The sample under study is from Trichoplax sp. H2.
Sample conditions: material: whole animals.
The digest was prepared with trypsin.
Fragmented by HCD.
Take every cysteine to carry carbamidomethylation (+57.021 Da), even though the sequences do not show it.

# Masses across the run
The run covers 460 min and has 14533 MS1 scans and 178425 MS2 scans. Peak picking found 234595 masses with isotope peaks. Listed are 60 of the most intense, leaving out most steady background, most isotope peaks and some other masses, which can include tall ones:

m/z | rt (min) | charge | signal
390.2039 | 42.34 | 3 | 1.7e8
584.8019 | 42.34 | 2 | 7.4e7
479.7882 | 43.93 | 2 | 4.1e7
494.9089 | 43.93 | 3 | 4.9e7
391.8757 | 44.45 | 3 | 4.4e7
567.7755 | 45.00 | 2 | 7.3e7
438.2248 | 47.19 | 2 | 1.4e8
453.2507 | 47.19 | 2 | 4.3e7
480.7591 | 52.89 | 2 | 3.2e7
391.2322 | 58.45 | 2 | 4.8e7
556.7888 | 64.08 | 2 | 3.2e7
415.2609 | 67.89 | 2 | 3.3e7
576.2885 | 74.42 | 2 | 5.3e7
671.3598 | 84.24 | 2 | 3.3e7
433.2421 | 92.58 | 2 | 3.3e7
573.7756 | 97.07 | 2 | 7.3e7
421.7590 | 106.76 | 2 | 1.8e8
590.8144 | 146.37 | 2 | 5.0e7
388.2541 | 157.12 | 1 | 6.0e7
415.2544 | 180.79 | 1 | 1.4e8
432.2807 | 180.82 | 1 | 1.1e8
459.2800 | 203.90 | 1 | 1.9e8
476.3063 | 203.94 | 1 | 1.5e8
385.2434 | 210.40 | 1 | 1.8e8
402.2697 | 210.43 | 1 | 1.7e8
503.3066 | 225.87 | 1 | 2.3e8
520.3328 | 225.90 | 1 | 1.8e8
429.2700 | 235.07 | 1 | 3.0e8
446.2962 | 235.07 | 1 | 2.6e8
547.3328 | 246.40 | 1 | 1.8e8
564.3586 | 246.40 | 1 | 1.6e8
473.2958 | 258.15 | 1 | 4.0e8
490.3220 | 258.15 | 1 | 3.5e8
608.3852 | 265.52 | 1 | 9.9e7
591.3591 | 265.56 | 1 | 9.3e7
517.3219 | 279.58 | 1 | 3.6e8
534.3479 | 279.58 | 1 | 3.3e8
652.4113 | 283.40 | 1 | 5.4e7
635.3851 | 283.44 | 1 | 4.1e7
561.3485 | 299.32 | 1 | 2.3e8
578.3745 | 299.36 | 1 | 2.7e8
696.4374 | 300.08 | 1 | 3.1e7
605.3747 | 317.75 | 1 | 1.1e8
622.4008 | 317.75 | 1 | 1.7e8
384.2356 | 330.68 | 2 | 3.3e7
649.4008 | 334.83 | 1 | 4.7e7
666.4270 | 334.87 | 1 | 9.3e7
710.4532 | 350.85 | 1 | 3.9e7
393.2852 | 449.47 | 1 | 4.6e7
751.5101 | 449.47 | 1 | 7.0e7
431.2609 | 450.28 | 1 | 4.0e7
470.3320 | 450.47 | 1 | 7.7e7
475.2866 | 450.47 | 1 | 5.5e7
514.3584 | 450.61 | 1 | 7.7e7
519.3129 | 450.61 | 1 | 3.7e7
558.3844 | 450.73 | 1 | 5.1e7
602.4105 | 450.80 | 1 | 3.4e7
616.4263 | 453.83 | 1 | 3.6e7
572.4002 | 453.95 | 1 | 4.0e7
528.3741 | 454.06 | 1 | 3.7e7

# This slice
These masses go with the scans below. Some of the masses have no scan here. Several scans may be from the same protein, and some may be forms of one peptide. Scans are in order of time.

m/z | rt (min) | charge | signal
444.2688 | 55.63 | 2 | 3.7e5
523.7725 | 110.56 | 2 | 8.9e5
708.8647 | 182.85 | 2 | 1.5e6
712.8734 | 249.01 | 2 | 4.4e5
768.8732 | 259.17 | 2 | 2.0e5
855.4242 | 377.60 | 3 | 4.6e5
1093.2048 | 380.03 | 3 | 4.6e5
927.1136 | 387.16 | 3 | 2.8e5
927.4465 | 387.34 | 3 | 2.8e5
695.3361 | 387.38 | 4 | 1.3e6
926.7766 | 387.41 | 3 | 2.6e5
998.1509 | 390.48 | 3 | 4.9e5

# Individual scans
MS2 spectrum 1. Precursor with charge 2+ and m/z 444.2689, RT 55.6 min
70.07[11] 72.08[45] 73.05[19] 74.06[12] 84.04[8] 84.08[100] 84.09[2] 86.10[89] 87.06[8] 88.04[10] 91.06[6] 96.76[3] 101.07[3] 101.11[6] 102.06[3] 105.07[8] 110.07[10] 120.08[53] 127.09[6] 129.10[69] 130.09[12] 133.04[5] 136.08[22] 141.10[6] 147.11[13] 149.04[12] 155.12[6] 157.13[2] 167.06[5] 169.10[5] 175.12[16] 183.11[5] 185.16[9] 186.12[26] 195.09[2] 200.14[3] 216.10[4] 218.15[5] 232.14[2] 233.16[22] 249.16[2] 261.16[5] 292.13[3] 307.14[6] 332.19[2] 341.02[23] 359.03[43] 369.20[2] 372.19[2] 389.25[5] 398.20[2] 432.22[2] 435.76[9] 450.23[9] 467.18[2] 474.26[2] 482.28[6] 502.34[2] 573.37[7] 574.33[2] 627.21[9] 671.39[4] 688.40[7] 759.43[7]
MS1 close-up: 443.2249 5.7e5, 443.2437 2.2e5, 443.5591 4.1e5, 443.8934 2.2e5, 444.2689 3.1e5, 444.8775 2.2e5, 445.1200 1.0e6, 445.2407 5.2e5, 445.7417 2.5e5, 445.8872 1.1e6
Putative IDs:
#1 KADALTLR, probability 99%
Peaks accounted for:
70.07[11][?] 72.08[45][?] 73.05[19][?] 74.06[12][imm T] 84.04[8][?] 84.08[100][imm K-NH3] 84.09[2][?] 86.10[89][imm L/I] 87.06[8][?] 88.04[10][imm D] 91.06[6][?] 96.76[3][?] 101.07[3][?] 101.11[6][a1] 102.06[3][?] 105.07[8][?] 110.07[10][?] 120.08[53][?] 127.09[6][?] 129.10[69][?] 130.09[12][?] 133.04[5][?] 136.08[22][?] 141.10[6][?] 147.11[13][?] 149.04[12][?] 155.12[6][?] 157.13[2][?] 167.06[5][?] 169.10[5][?] 175.12[16][y1] 183.11[5][b2-NH3] 185.16[9][?] 186.12[26][?] 195.09[2][?] 200.14[3][b2] 216.10[4][?] 218.15[5][?] 232.14[2][?] 233.16[22][?] 249.16[2][?] 261.16[5][?] 292.13[3][?] 307.14[6][?] 332.19[2][?] 341.02[23][?] 359.03[43][?] 369.20[2][?] 372.19[2][?] 389.25[5][y3] 398.20[2][?] 432.22[2][?] 435.76[9][p-NH3++] 450.23[9][?] 467.18[2][?] 474.26[2][?] 482.28[6][?] 502.34[2][y4] 573.37[7][y5] 574.33[2][?] 627.21[9][?] 671.39[4][?] 688.40[7][y6] 759.43[7][y7]

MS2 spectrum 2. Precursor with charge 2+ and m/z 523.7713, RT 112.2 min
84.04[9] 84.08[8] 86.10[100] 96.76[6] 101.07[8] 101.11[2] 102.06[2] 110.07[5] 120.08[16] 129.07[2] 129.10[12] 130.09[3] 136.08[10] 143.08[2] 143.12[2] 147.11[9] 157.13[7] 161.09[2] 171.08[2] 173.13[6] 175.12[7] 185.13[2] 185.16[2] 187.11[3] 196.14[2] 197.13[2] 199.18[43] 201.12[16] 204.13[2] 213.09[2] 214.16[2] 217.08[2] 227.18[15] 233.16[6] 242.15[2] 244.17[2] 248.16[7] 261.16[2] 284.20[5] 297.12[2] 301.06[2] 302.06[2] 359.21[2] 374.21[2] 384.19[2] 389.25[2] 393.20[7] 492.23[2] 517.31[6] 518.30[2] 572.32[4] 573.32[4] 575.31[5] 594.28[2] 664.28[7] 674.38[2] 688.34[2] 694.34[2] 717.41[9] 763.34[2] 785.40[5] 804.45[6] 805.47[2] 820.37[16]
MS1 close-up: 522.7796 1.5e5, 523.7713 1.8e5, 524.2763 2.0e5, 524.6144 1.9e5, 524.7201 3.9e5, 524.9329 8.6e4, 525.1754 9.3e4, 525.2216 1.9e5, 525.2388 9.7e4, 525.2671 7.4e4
Putative IDs:
#1 ILGVGDEDTK, probability 99%
Peaks accounted for:
84.04[9][imm E-H2O] 84.08[8][imm K-NH3] 86.10[100][imm L/I] 96.76[6][?] 101.07[8][?] 101.11[2][imm K] 102.06[2][imm E] 110.07[5][?] 120.08[16][?] 129.07[2][?] 129.10[12][y1-H2O] 130.09[3][y1-NH3] 136.08[10][?] 143.08[2][?] 143.12[2][?] 147.11[9][y1] 157.13[7][?] 161.09[2][?] 171.08[2][?] 173.13[6][?] 175.12[7][?] 185.13[2][?] 185.16[2][?] 187.11[3][?] 196.14[2][?] 197.13[2][?] 199.18[43][a2] 201.12[16][?] 204.13[2][?] 213.09[2][?] 214.16[2][?] 217.08[2][int DT] 227.18[15][b2] 233.16[6][?] 242.15[2][?] 244.17[2][?] 248.16[7][y2] 261.16[2][?] 284.20[5][b3] 297.12[2][?] 301.06[2][?] 302.06[2][?] 359.21[2][?] 374.21[2][?] 384.19[2][?] 389.25[2][?] 393.20[7][?] 492.23[2][y4] 517.31[6][?] 518.30[2][?] 572.32[4][?] 573.32[4][?] 575.31[5][?] 594.28[2][?] 664.28[7][y6] 674.38[2][?] 688.34[2][?] 694.34[2][?] 717.41[9][?] 763.34[2][y7] 785.40[5][?] 804.45[6][?] 805.47[2][?] 820.37[16][y8]

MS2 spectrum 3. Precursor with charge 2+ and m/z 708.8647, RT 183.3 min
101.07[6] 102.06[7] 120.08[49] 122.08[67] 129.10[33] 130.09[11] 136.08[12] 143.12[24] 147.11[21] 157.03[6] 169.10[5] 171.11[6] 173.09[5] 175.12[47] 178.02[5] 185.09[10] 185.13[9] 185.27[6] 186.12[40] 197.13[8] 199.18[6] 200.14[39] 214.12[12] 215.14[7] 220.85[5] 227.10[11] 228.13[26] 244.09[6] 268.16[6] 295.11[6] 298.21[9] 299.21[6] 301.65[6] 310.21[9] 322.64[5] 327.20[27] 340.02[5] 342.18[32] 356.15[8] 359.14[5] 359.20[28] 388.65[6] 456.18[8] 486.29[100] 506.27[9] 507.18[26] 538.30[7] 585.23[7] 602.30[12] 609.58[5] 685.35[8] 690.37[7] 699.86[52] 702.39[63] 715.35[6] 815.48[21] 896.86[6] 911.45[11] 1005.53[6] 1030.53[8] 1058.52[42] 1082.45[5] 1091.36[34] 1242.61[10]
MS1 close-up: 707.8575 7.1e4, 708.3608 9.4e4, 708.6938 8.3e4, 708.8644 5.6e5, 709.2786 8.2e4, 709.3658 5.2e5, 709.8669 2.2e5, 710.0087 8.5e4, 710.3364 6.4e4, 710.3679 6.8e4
Putative IDs:
#1 [Acetyl]-SSNDRLPVFPSR, probability 99%
Peaks accounted for:
101.07[6][?] 102.06[7][a1] 120.08[49][imm F] 122.08[67][?] 129.10[33][?] 130.09[11][?] 136.08[12][?] 143.12[24][?] 147.11[21][?] 157.03[6][?] 169.10[5][?] 171.11[6][?] 173.09[5][?] 175.12[47][y1] 178.02[5][?] 185.09[10][int PS] 185.13[9][?] 185.27[6][?] 186.12[40][?] 197.13[8][int PV] 199.18[6][?] 200.14[39][?] 214.12[12][?] 215.14[7][?] 220.85[5][?] 227.10[11][?] 228.13[26][?] 244.09[6][?] 268.16[6][?] 295.11[6][?] 298.21[9][?] 299.21[6][?] 301.65[6][?] 310.21[9][int LPV] 322.64[5][?] 327.20[27][?] 340.02[5][?] 342.18[32][y3-NH3] 356.15[8][?] 359.14[5][?] 359.20[28][y3] 388.65[6][?] 456.18[8][?] 486.29[100][y8++] 506.27[9][y4] 507.18[26][?] 538.30[7][?] 585.23[7][b5-NH3] 602.30[12][?] 609.58[5][?] 685.35[8][?] 690.37[7][?] 699.86[52][p-H2O++] 702.39[63][y6] 715.35[6][?] 815.48[21][y7] 896.86[6][?] 911.45[11][b8] 1005.53[6][?] 1030.53[8][a9] 1058.52[42][b9] 1082.45[5][?] 1091.36[34][?] 1242.61[10][b11]

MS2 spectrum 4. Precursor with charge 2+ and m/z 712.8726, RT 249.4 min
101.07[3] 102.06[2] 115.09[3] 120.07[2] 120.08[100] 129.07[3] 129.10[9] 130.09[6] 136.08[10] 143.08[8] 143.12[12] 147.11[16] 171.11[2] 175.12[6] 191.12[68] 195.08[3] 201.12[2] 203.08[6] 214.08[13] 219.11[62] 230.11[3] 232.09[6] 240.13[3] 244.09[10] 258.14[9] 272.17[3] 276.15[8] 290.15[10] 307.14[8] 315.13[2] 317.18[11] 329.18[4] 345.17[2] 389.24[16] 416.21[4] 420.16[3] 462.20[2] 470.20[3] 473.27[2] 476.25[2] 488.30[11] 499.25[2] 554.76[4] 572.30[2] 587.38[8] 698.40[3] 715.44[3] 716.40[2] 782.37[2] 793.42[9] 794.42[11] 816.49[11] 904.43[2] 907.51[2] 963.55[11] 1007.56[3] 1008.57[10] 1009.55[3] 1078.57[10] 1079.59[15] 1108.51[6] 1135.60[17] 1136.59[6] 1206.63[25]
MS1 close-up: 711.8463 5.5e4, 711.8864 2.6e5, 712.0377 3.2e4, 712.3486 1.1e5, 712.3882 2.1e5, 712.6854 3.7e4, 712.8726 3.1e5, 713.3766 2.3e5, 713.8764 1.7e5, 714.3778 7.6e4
Putative IDs:
#1 FAAGDFTQVVLEK, probability 99%
Peaks accounted for:
101.07[3][imm Q] 102.06[2][imm E] 115.09[3][int AA-CO] 120.07[2][?] 120.08[100][imm F] 129.07[3][int AG] 129.10[9][y1-H2O] 130.09[6][y1-NH3] 136.08[10][?] 143.08[8][int AA] 143.12[12][?] 147.11[16][y1] 171.11[2][?] 175.12[6][?] 191.12[68][a2] 195.08[3][?] 201.12[2][?] 203.08[6][?] 214.08[13][?] 219.11[62][b2] 230.11[3][int TQ] 232.09[6][?] 240.13[3][?] 244.09[10][int AGD] 258.14[9][y2-H2O] 272.17[3][?] 276.15[8][y2] 290.15[10][b3] 307.14[8][?] 315.13[2][int AAGD] 317.18[11][?] 329.18[4][int TQV] 345.17[2][?] 389.24[16][y3] 416.21[4][?] 420.16[3][?] 462.20[2][b5] 470.20[3][?] 473.27[2][y8-H2O++] 476.25[2][?] 488.30[11][y4] 499.25[2][?] 554.76[4][?] 572.30[2][?] 587.38[8][y5] 698.40[3][y6-NH3] 715.44[3][y6] 716.40[2][?] 782.37[2][?] 793.42[9][?] 794.42[11][?] 816.49[11][y7] 904.43[2][?] 907.51[2][?] 963.55[11][y8] 1007.56[3][?] 1008.57[10][?] 1009.55[3][?] 1078.57[10][y9] 1079.59[15][?] 1108.51[6][?] 1135.60[17][y10] 1136.59[6][?] 1206.63[25][y11]

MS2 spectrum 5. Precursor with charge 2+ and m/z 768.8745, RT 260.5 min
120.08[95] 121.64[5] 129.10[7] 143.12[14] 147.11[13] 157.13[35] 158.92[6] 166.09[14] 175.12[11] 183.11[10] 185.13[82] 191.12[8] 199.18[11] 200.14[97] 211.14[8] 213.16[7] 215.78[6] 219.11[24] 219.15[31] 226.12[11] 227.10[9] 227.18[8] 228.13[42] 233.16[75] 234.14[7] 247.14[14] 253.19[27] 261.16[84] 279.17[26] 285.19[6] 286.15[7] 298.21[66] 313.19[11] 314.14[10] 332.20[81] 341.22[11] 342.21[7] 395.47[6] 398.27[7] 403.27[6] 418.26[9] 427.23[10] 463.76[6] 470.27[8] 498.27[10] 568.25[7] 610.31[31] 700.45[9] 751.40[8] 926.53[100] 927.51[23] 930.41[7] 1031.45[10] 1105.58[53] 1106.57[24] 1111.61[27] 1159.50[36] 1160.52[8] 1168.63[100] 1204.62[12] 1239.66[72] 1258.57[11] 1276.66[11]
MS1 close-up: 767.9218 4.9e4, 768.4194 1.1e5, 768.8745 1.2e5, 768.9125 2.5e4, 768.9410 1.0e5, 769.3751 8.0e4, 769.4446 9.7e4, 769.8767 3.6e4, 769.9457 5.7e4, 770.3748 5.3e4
Putative IDs:
#1 NILEDSKDEDVIF, probability 99%
Peaks accounted for:
120.08[95][imm F] 121.64[5][?] 129.10[7][?] 143.12[14][?] 147.11[13][?] 157.13[35][?] 158.92[6][?] 166.09[14][y1] 175.12[11][?] 183.11[10][?] 185.13[82][?] 191.12[8][?] 199.18[11][?] 200.14[97][a2] 211.14[8][?] 213.16[7][?] 215.78[6][?] 219.11[24][?] 219.15[31][?] 226.12[11][?] 227.10[9][?] 227.18[8][?] 228.13[42][b2] 233.16[75][?] 234.14[7][?] 247.14[14][?] 253.19[27][?] 261.16[84][y2-H2O] 279.17[26][y2] 285.19[6][?] 286.15[7][?] 298.21[66][?] 313.19[11][?] 314.14[10][?] 332.20[81][?] 341.22[11][b3] 342.21[7][?] 395.47[6][?] 398.27[7][?] 403.27[6][?] 418.26[9][?] 427.23[10][?] 463.76[6][?] 470.27[8][?] 498.27[10][?] 568.25[7][?] 610.31[31][?] 700.45[9][?] 751.40[8][?] 926.53[100][?] 927.51[23][?] 930.41[7][?] 1031.45[10][?] 1105.58[53][?] 1106.57[24][?] 1111.61[27][?] 1159.50[36][b10] 1160.52[8][?] 1168.63[100][?] 1204.62[12][?] 1239.66[72][?] 1258.57[11][b11] 1276.66[11][?]

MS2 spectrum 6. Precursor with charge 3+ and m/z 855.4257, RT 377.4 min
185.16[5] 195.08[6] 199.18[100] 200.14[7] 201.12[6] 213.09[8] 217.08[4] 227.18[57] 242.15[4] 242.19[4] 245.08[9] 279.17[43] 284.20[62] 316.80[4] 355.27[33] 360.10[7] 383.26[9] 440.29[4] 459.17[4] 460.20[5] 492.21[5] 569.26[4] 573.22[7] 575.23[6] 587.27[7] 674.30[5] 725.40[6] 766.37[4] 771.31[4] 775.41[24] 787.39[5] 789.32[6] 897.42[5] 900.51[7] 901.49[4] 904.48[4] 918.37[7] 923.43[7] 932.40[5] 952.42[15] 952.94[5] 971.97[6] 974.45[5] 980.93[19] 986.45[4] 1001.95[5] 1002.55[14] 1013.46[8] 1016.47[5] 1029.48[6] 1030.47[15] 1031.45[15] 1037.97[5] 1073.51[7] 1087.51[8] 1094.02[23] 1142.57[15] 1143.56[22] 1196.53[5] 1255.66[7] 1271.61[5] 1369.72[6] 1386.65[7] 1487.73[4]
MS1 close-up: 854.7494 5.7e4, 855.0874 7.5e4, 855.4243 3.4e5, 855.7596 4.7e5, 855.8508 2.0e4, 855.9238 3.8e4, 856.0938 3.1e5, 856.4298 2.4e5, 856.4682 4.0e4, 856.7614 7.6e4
Putative IDs:
#1 ILGVGDEDTKNILEDSKDEDVIF, probability 90%
Peaks accounted for:
185.16[5][?] 195.08[6][?] 199.18[100][a2] 200.14[7][?] 201.12[6][?] 213.09[8][?] 217.08[4][int DT] 227.18[57][b2] 242.15[4][?] 242.19[4][?] 245.08[9][int DE] 279.17[43][y2] 284.20[62][b3] 316.80[4][?] 355.27[33][a4] 360.10[7][int DED] 383.26[9][b4] 440.29[4][b5] 459.17[4][int DEDV] 460.20[5][int EDSK] 492.21[5][?] 569.26[4][?] 573.22[7][?] 575.23[6][?] 587.27[7][?] 674.30[5][?] 725.40[6][?] 766.37[4][?] 771.31[4][?] 775.41[24][?] 787.39[5][?] 789.32[6][?] 897.42[5][?] 900.51[7][?] 901.49[4][?] 904.48[4][?] 918.37[7][?] 923.43[7][?] 932.40[5][?] 952.42[15][?] 952.94[5][?] 971.97[6][?] 974.45[5][?] 980.93[19][?] 986.45[4][?] 1001.95[5][?] 1002.55[14][?] 1013.46[8][?] 1016.47[5][?] 1029.48[6][?] 1030.47[15][?] 1031.45[15][?] 1037.97[5][?] 1073.51[7][?] 1087.51[8][?] 1094.02[23][b20++] 1142.57[15][b11] 1143.56[22][b21++] 1196.53[5][y10] 1255.66[7][b12] 1271.61[5][?] 1369.72[6][?] 1386.65[7][?] 1487.73[4][?]

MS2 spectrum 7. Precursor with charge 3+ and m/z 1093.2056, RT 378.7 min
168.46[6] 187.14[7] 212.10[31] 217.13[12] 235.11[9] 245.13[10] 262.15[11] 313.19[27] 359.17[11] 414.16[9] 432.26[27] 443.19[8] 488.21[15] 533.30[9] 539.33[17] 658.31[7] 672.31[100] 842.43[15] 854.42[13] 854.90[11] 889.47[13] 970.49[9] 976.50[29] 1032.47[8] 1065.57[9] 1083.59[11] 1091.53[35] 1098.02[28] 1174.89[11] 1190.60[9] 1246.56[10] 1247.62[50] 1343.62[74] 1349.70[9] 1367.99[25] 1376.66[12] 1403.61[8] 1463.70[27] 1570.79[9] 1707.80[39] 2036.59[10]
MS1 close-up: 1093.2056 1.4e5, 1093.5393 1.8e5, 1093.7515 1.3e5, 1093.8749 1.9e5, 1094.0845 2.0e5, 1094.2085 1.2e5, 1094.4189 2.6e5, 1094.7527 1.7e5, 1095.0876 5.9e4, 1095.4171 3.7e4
Putative IDs:
#1 TGKDNVAGVQLPNFEPFSEGVDSNELTGLSR, probability 90%
Peaks accounted for:
168.46[6][?] 187.14[7][?] 212.10[31][int PN] 217.13[12][?] 235.11[9][int FS] 245.13[10][y2-NH3] 262.15[11][y2] 313.19[27][?] 359.17[11][int PNF] 414.16[9][?] 432.26[27][y4] 443.19[8][?] 488.21[15][int PNFE] 533.30[9][y5] 539.33[17][?] 658.31[7][?] 672.31[100][?] 842.43[15][b9] 854.42[13][y16++] 854.90[11][?] 889.47[13][y8] 970.49[9][b10] 976.50[29][y9] 1032.47[8][?] 1065.57[9][b11-H2O] 1083.59[11][b11] 1091.53[35][y10] 1098.02[28][y20++] 1174.89[11][?] 1190.60[9][y11] 1246.56[10][?] 1247.62[50][y12] 1343.62[74][?] 1349.70[9][?] 1367.99[25][?] 1376.66[12][y13] 1403.61[8][?] 1463.70[27][y14] 1570.79[9][b15] 1707.80[39][y16] 2036.59[10][?]

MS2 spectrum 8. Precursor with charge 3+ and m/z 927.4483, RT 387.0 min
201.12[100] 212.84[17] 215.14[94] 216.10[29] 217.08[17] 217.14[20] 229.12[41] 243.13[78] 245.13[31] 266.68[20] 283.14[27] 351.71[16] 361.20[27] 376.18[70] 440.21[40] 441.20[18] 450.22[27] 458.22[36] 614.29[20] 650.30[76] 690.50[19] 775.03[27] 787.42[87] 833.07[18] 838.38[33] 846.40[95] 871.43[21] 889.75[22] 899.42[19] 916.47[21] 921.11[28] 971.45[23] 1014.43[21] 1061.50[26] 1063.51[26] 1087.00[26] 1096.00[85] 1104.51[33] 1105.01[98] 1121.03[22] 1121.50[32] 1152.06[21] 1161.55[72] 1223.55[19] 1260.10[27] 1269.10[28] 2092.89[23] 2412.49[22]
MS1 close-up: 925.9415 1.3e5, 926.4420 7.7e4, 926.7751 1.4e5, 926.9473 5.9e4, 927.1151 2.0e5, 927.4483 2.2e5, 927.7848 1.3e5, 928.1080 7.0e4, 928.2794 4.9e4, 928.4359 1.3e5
Putative IDs:
#1 IENTISYITSELDERDREEFYR at M+2, probability 90%
Peaks accounted for:
201.12[100][?] 212.84[17][?] 215.14[94][a2] 216.10[29][?] 217.08[17][?] 217.14[20][?] 229.12[41][?] 243.13[78][b2] 245.13[31][?] 266.68[20][?] 283.14[27][?] 351.71[16][?] 361.20[27][?] 376.18[70][?] 440.21[40][b4-H2O] 441.20[18][?] 450.22[27][y6++] 458.22[36][b4] 614.29[20][y4] 650.30[76][y9++] 690.50[19][?] 775.03[27][?] 787.42[87][?] 833.07[18][?] 838.38[33][?] 846.40[95][?] 871.43[21][?] 889.75[22][?] 899.42[19][?] 916.47[21][b8-H2O] 921.11[28][p-NH3+++] 971.45[23][?] 1014.43[21][?] 1061.50[26][?] 1063.51[26][?] 1087.00[26][?] 1096.00[85][y17-NH3++] 1104.51[33][y17++] 1105.01[98][y17++ 13C] 1121.03[22][?] 1121.50[32][?] 1152.06[21][?] 1161.55[72][?] 1223.55[19][?] 1260.10[27][?] 1269.10[28][?] 2092.89[23][?] 2412.49[22][?]

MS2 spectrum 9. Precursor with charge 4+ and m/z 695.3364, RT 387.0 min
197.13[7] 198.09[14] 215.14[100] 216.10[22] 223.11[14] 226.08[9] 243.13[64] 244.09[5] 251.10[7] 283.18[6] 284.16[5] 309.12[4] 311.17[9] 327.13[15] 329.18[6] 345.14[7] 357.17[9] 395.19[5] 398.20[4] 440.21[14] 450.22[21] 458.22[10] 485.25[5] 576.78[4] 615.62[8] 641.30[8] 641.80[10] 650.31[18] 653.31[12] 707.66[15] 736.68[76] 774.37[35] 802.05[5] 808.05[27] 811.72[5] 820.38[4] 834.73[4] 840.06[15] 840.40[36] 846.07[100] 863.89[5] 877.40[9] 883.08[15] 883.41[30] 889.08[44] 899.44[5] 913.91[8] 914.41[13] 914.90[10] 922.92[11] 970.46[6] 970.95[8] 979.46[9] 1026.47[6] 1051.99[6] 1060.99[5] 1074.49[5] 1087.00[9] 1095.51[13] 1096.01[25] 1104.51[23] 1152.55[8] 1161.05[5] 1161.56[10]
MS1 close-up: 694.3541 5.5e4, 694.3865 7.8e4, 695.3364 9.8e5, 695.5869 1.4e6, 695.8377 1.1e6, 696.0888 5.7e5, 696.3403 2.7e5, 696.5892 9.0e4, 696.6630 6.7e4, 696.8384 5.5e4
Putative IDs:
#1 IENTISYITSELDERDREEFYR, probability 99%
Peaks accounted for:
197.13[7][?] 198.09[14][int NT-H2O] 215.14[100][a2] 216.10[22][int NT] 223.11[14][int SY-CO] 226.08[9][int EN-H2O] 243.13[64][b2] 244.09[5][int EN] 251.10[7][int SY] 283.18[6][?] 284.16[5][?] 309.12[4][?] 311.17[9][?] 327.13[15][int ENT-H2O] 329.18[6][a3] 345.14[7][int ENT] 357.17[9][b3] 395.19[5][?] 398.20[4][?] 440.21[14][b4-H2O] 450.22[21][y6++] 458.22[10][b4] 485.25[5][y3] 576.78[4][y8-H2O++] 615.62[8][y14+++] 641.30[8][?] 641.80[10][?] 650.31[18][y9++] 653.31[12][y15+++] 707.66[15][y16+++] 736.68[76][y17+++] 774.37[35][y18+++] 802.05[5][?] 808.05[27][y19+++] 811.72[5][?] 820.38[4][y12-NH3++] 834.73[4][?] 840.06[15][?] 840.40[36][?] 846.07[100][y20+++] 863.89[5][y13-NH3++] 877.40[9][?] 883.08[15][?] 883.41[30][?] 889.08[44][y21+++] 899.44[5][y6] 913.91[8][y14-H2O++] 914.41[13][y14-NH3++] 914.90[10][?] 922.92[11][y14++] 970.46[6][y15-H2O++] 970.95[8][y15-NH3++] 979.46[9][y15++] 1026.47[6][?] 1051.99[6][y16-H2O++] 1060.99[5][y16++] 1074.49[5][?] 1087.00[9][?] 1095.51[13][y17-H2O++] 1096.01[25][y17-NH3++] 1104.51[23][y17++] 1152.55[8][y8-H2O] 1161.05[5][y18++] 1161.56[10][y18++ 13C]

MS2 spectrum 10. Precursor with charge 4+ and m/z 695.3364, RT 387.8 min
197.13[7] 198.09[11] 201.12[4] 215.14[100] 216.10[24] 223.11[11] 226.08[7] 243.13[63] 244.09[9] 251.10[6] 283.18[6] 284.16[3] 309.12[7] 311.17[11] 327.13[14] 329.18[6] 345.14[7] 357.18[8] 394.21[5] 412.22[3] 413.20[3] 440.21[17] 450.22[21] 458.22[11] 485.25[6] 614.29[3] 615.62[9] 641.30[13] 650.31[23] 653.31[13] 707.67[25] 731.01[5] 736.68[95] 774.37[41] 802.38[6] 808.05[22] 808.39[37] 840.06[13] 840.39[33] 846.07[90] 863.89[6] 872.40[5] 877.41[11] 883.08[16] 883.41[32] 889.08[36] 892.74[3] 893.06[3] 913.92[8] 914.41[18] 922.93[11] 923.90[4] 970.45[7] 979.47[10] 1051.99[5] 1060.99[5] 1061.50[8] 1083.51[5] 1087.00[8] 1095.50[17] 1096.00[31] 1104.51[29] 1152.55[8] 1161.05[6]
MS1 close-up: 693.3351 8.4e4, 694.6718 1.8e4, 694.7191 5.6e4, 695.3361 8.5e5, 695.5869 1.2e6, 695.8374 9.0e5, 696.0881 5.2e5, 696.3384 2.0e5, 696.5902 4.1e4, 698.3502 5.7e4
Same precursor as scan 9. Recurring here: scan 9's y16+++, y17++, y17+++, y18++, y18+++, y19+++, y20+++ and y21+++.
Putative IDs:
#1 IENTISYITSELDERDREEFYR, probability 99%
Peaks accounted for:
197.13[7][?] 198.09[11][int NT-H2O] 201.12[4][int IS] 215.14[100][a2] 216.10[24][int NT] 223.11[11][int SY-CO] 226.08[7][int EN-H2O] 243.13[63][b2] 244.09[9][int EN] 251.10[6][int SY] 283.18[6][?] 284.16[3][?] 309.12[7][?] 311.17[11][?] 327.13[14][int ENT-H2O] 329.18[6][a3] 345.14[7][int ENT] 357.18[8][b3] 394.21[5][?] 412.22[3][?] 413.20[3][?] 440.21[17][b4-H2O] 450.22[21][y6++] 458.22[11][b4] 485.25[6][y3] 614.29[3][y4] 615.62[9][y14+++] 641.30[13][y9-H2O++] 650.31[23][y9++] 653.31[13][y15+++] 707.67[25][y16+++] 731.01[5][?] 736.68[95][y17+++] 774.37[41][y18+++] 802.38[6][?] 808.05[22][y19+++] 808.39[37][y19+++ 13C] 840.06[13][?] 840.39[33][?] 846.07[90][y20+++] 863.89[6][y13-NH3++] 872.40[5][y13++] 877.41[11][?] 883.08[16][?] 883.41[32][?] 889.08[36][y21+++] 892.74[3][?] 893.06[3][?] 913.92[8][y14-H2O++] 914.41[18][y14-NH3++] 922.93[11][y14++] 923.90[4][?] 970.45[7][y15-H2O++] 979.47[10][y15++] 1051.99[5][y16-H2O++] 1060.99[5][y16++] 1061.50[8][y16++ 13C] 1083.51[5][?] 1087.00[8][?] 1095.50[17][y17-H2O++] 1096.00[31][y17-NH3++] 1104.51[29][y17++] 1152.55[8][y8-H2O] 1161.05[6][y18++]

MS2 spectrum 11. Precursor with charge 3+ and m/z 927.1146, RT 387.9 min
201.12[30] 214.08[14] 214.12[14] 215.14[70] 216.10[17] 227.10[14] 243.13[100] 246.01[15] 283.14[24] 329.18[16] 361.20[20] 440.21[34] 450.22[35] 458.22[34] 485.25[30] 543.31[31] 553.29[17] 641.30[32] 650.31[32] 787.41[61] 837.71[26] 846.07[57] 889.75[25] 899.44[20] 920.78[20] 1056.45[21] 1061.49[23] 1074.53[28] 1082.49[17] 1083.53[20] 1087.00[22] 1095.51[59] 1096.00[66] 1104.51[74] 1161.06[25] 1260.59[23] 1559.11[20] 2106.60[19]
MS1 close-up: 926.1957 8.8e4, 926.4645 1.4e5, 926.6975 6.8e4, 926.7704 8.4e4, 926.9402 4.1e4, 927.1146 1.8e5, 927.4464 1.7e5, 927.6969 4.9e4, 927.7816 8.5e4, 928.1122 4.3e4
Putative IDs:
#1 IENTISYITSELDERDREEFYR at M+1, probability 90%
Peaks accounted for:
201.12[30][int IS] 214.08[14][?] 214.12[14][?] 215.14[70][a2] 216.10[17][int NT] 227.10[14][?] 243.13[100][b2] 246.01[15][?] 283.14[24][?] 329.18[16][a3] 361.20[20][?] 440.21[34][b4-H2O] 450.22[35][y6++] 458.22[34][b4] 485.25[30][y3] 543.31[31][?] 553.29[17][b5-H2O] 641.30[32][y9-H2O++] 650.31[32][y9++] 787.41[61][?] 837.71[26][?] 846.07[57][y20+++] 889.75[25][?] 899.44[20][y6] 920.78[20][p-H2O+++] 1056.45[21][?] 1061.49[23][?] 1074.53[28][?] 1082.49[17][?] 1083.53[20][?] 1087.00[22][?] 1095.51[59][y17-H2O++] 1096.00[66][y17-NH3++] 1104.51[74][y17++] 1161.06[25][y18++] 1260.59[23][?] 1559.11[20][?] 2106.60[19][?]

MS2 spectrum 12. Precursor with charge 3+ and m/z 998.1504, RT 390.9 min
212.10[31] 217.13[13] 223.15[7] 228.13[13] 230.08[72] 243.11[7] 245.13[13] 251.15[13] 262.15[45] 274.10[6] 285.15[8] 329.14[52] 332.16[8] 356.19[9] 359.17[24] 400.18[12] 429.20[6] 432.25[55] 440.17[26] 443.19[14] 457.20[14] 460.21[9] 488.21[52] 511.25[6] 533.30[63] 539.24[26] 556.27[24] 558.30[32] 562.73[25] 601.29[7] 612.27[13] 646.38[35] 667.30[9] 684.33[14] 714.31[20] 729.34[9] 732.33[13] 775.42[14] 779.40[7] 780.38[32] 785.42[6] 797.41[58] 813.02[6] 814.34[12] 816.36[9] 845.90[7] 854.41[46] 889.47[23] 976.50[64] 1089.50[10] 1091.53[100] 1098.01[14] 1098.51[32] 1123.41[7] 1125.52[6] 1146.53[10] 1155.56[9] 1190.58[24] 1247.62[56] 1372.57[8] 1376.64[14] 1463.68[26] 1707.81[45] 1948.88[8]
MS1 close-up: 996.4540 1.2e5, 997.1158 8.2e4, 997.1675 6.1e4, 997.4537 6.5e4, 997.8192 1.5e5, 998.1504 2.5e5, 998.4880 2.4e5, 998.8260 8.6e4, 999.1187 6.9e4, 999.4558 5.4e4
Putative IDs:
#1 DNVAGVQLPNFEPFSEGVDSNELTGLSR at M+1, probability 99%
Peaks accounted for:
212.10[31][int PN] 217.13[13][?] 223.15[7][?] 228.13[13][int VQ] 230.08[72][b2] 243.11[7][?] 245.13[13][y2-NH3] 251.15[13][?] 262.15[45][y2] 274.10[6][int SEG] 285.15[8][int NVA] 329.14[52][b3] 332.16[8][int PFS] 356.19[9][int AGVQ] 359.17[24][int PNF] 400.18[12][b4] 429.20[6][a5] 432.25[55][y4] 440.17[26][b5-NH3] 443.19[14][?] 457.20[14][b5] 460.21[9][?] 488.21[52][int PNFE] 511.25[6][?] 533.30[63][y5] 539.24[26][b6-NH3] 556.27[24][b6] 558.30[32][?] 562.73[25][?] 601.29[7][?] 612.27[13][?] 646.38[35][y6] 667.30[9][b7-NH3] 684.33[14][b7] 714.31[20][?] 729.34[9][?] 732.33[13][int PNFEPF] 775.42[14][y7] 779.40[7][b8-H2O] 780.38[32][b8-NH3] 785.42[6][?] 797.41[58][b8] 813.02[6][?] 814.34[12][?] 816.36[9][?] 845.90[7][y16-NH3++] 854.41[46][y16++] 889.47[23][y8] 976.50[64][y9] 1089.50[10][y20-NH3++] 1091.53[100][y10] 1098.01[14][y20++] 1098.51[32][y20++ 13C] 1123.41[7][?] 1125.52[6][?] 1146.53[10][?] 1155.56[9][b11] 1190.58[24][y11] 1247.62[56][y12] 1372.57[8][?] 1376.64[14][y13] 1463.68[26][y14] 1707.81[45][y16] 1948.88[8][?]

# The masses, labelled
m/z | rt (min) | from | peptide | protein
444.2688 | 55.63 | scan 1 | KADALTLR | V-type proton ATPase subunit D (B3RJZ5)
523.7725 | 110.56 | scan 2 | ILGVGDEDTK | V-type proton ATPase subunit D (B3RJZ5)
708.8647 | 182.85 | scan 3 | [Acetyl]-SSNDRLPVFPSR | V-type proton ATPase subunit D (B3RJZ5)
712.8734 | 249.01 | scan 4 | FAAGDFTQVVLEK | V-type proton ATPase subunit D (B3RJZ5)
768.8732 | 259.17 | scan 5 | NILEDSKDEDVIF | V-type proton ATPase subunit D (B3RJZ5)
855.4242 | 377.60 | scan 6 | ILGVGDEDTKNILEDSKDEDVIF | V-type proton ATPase subunit D (B3RJZ5)
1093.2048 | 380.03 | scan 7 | TGKDNVAGVQLPNFEPFSEGVDSNELTGLSR | V-type proton ATPase subunit D (B3RJZ5)
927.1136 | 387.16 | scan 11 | IENTISYITSELDERDREEFYR at M+1 | V-type proton ATPase subunit D (B3RJZ5)
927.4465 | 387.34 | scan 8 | IENTISYITSELDERDREEFYR at M+2 | V-type proton ATPase subunit D (B3RJZ5)
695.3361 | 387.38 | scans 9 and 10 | IENTISYITSELDERDREEFYR | V-type proton ATPase subunit D (B3RJZ5)
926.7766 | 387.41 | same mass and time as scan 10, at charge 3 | IENTISYITSELDERDREEFYR | V-type proton ATPase subunit D (B3RJZ5)
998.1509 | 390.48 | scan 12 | DNVAGVQLPNFEPFSEGVDSNELTGLSR at M+1 | V-type proton ATPase subunit D (B3RJZ5)

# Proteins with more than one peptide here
- Scans 1, 2, 3, 4, 5, 6, 7, 8, 9, 10, 11 and 12: 9 peptides of V-type proton ATPase subunit D (TRIADDRAFT_63587, B3RJZ5, Trichoplax adhaerens). These scans cover residues 2-13, 36-43, 74-86, 96-126, 180-201 and 222-244 of its 244 residues.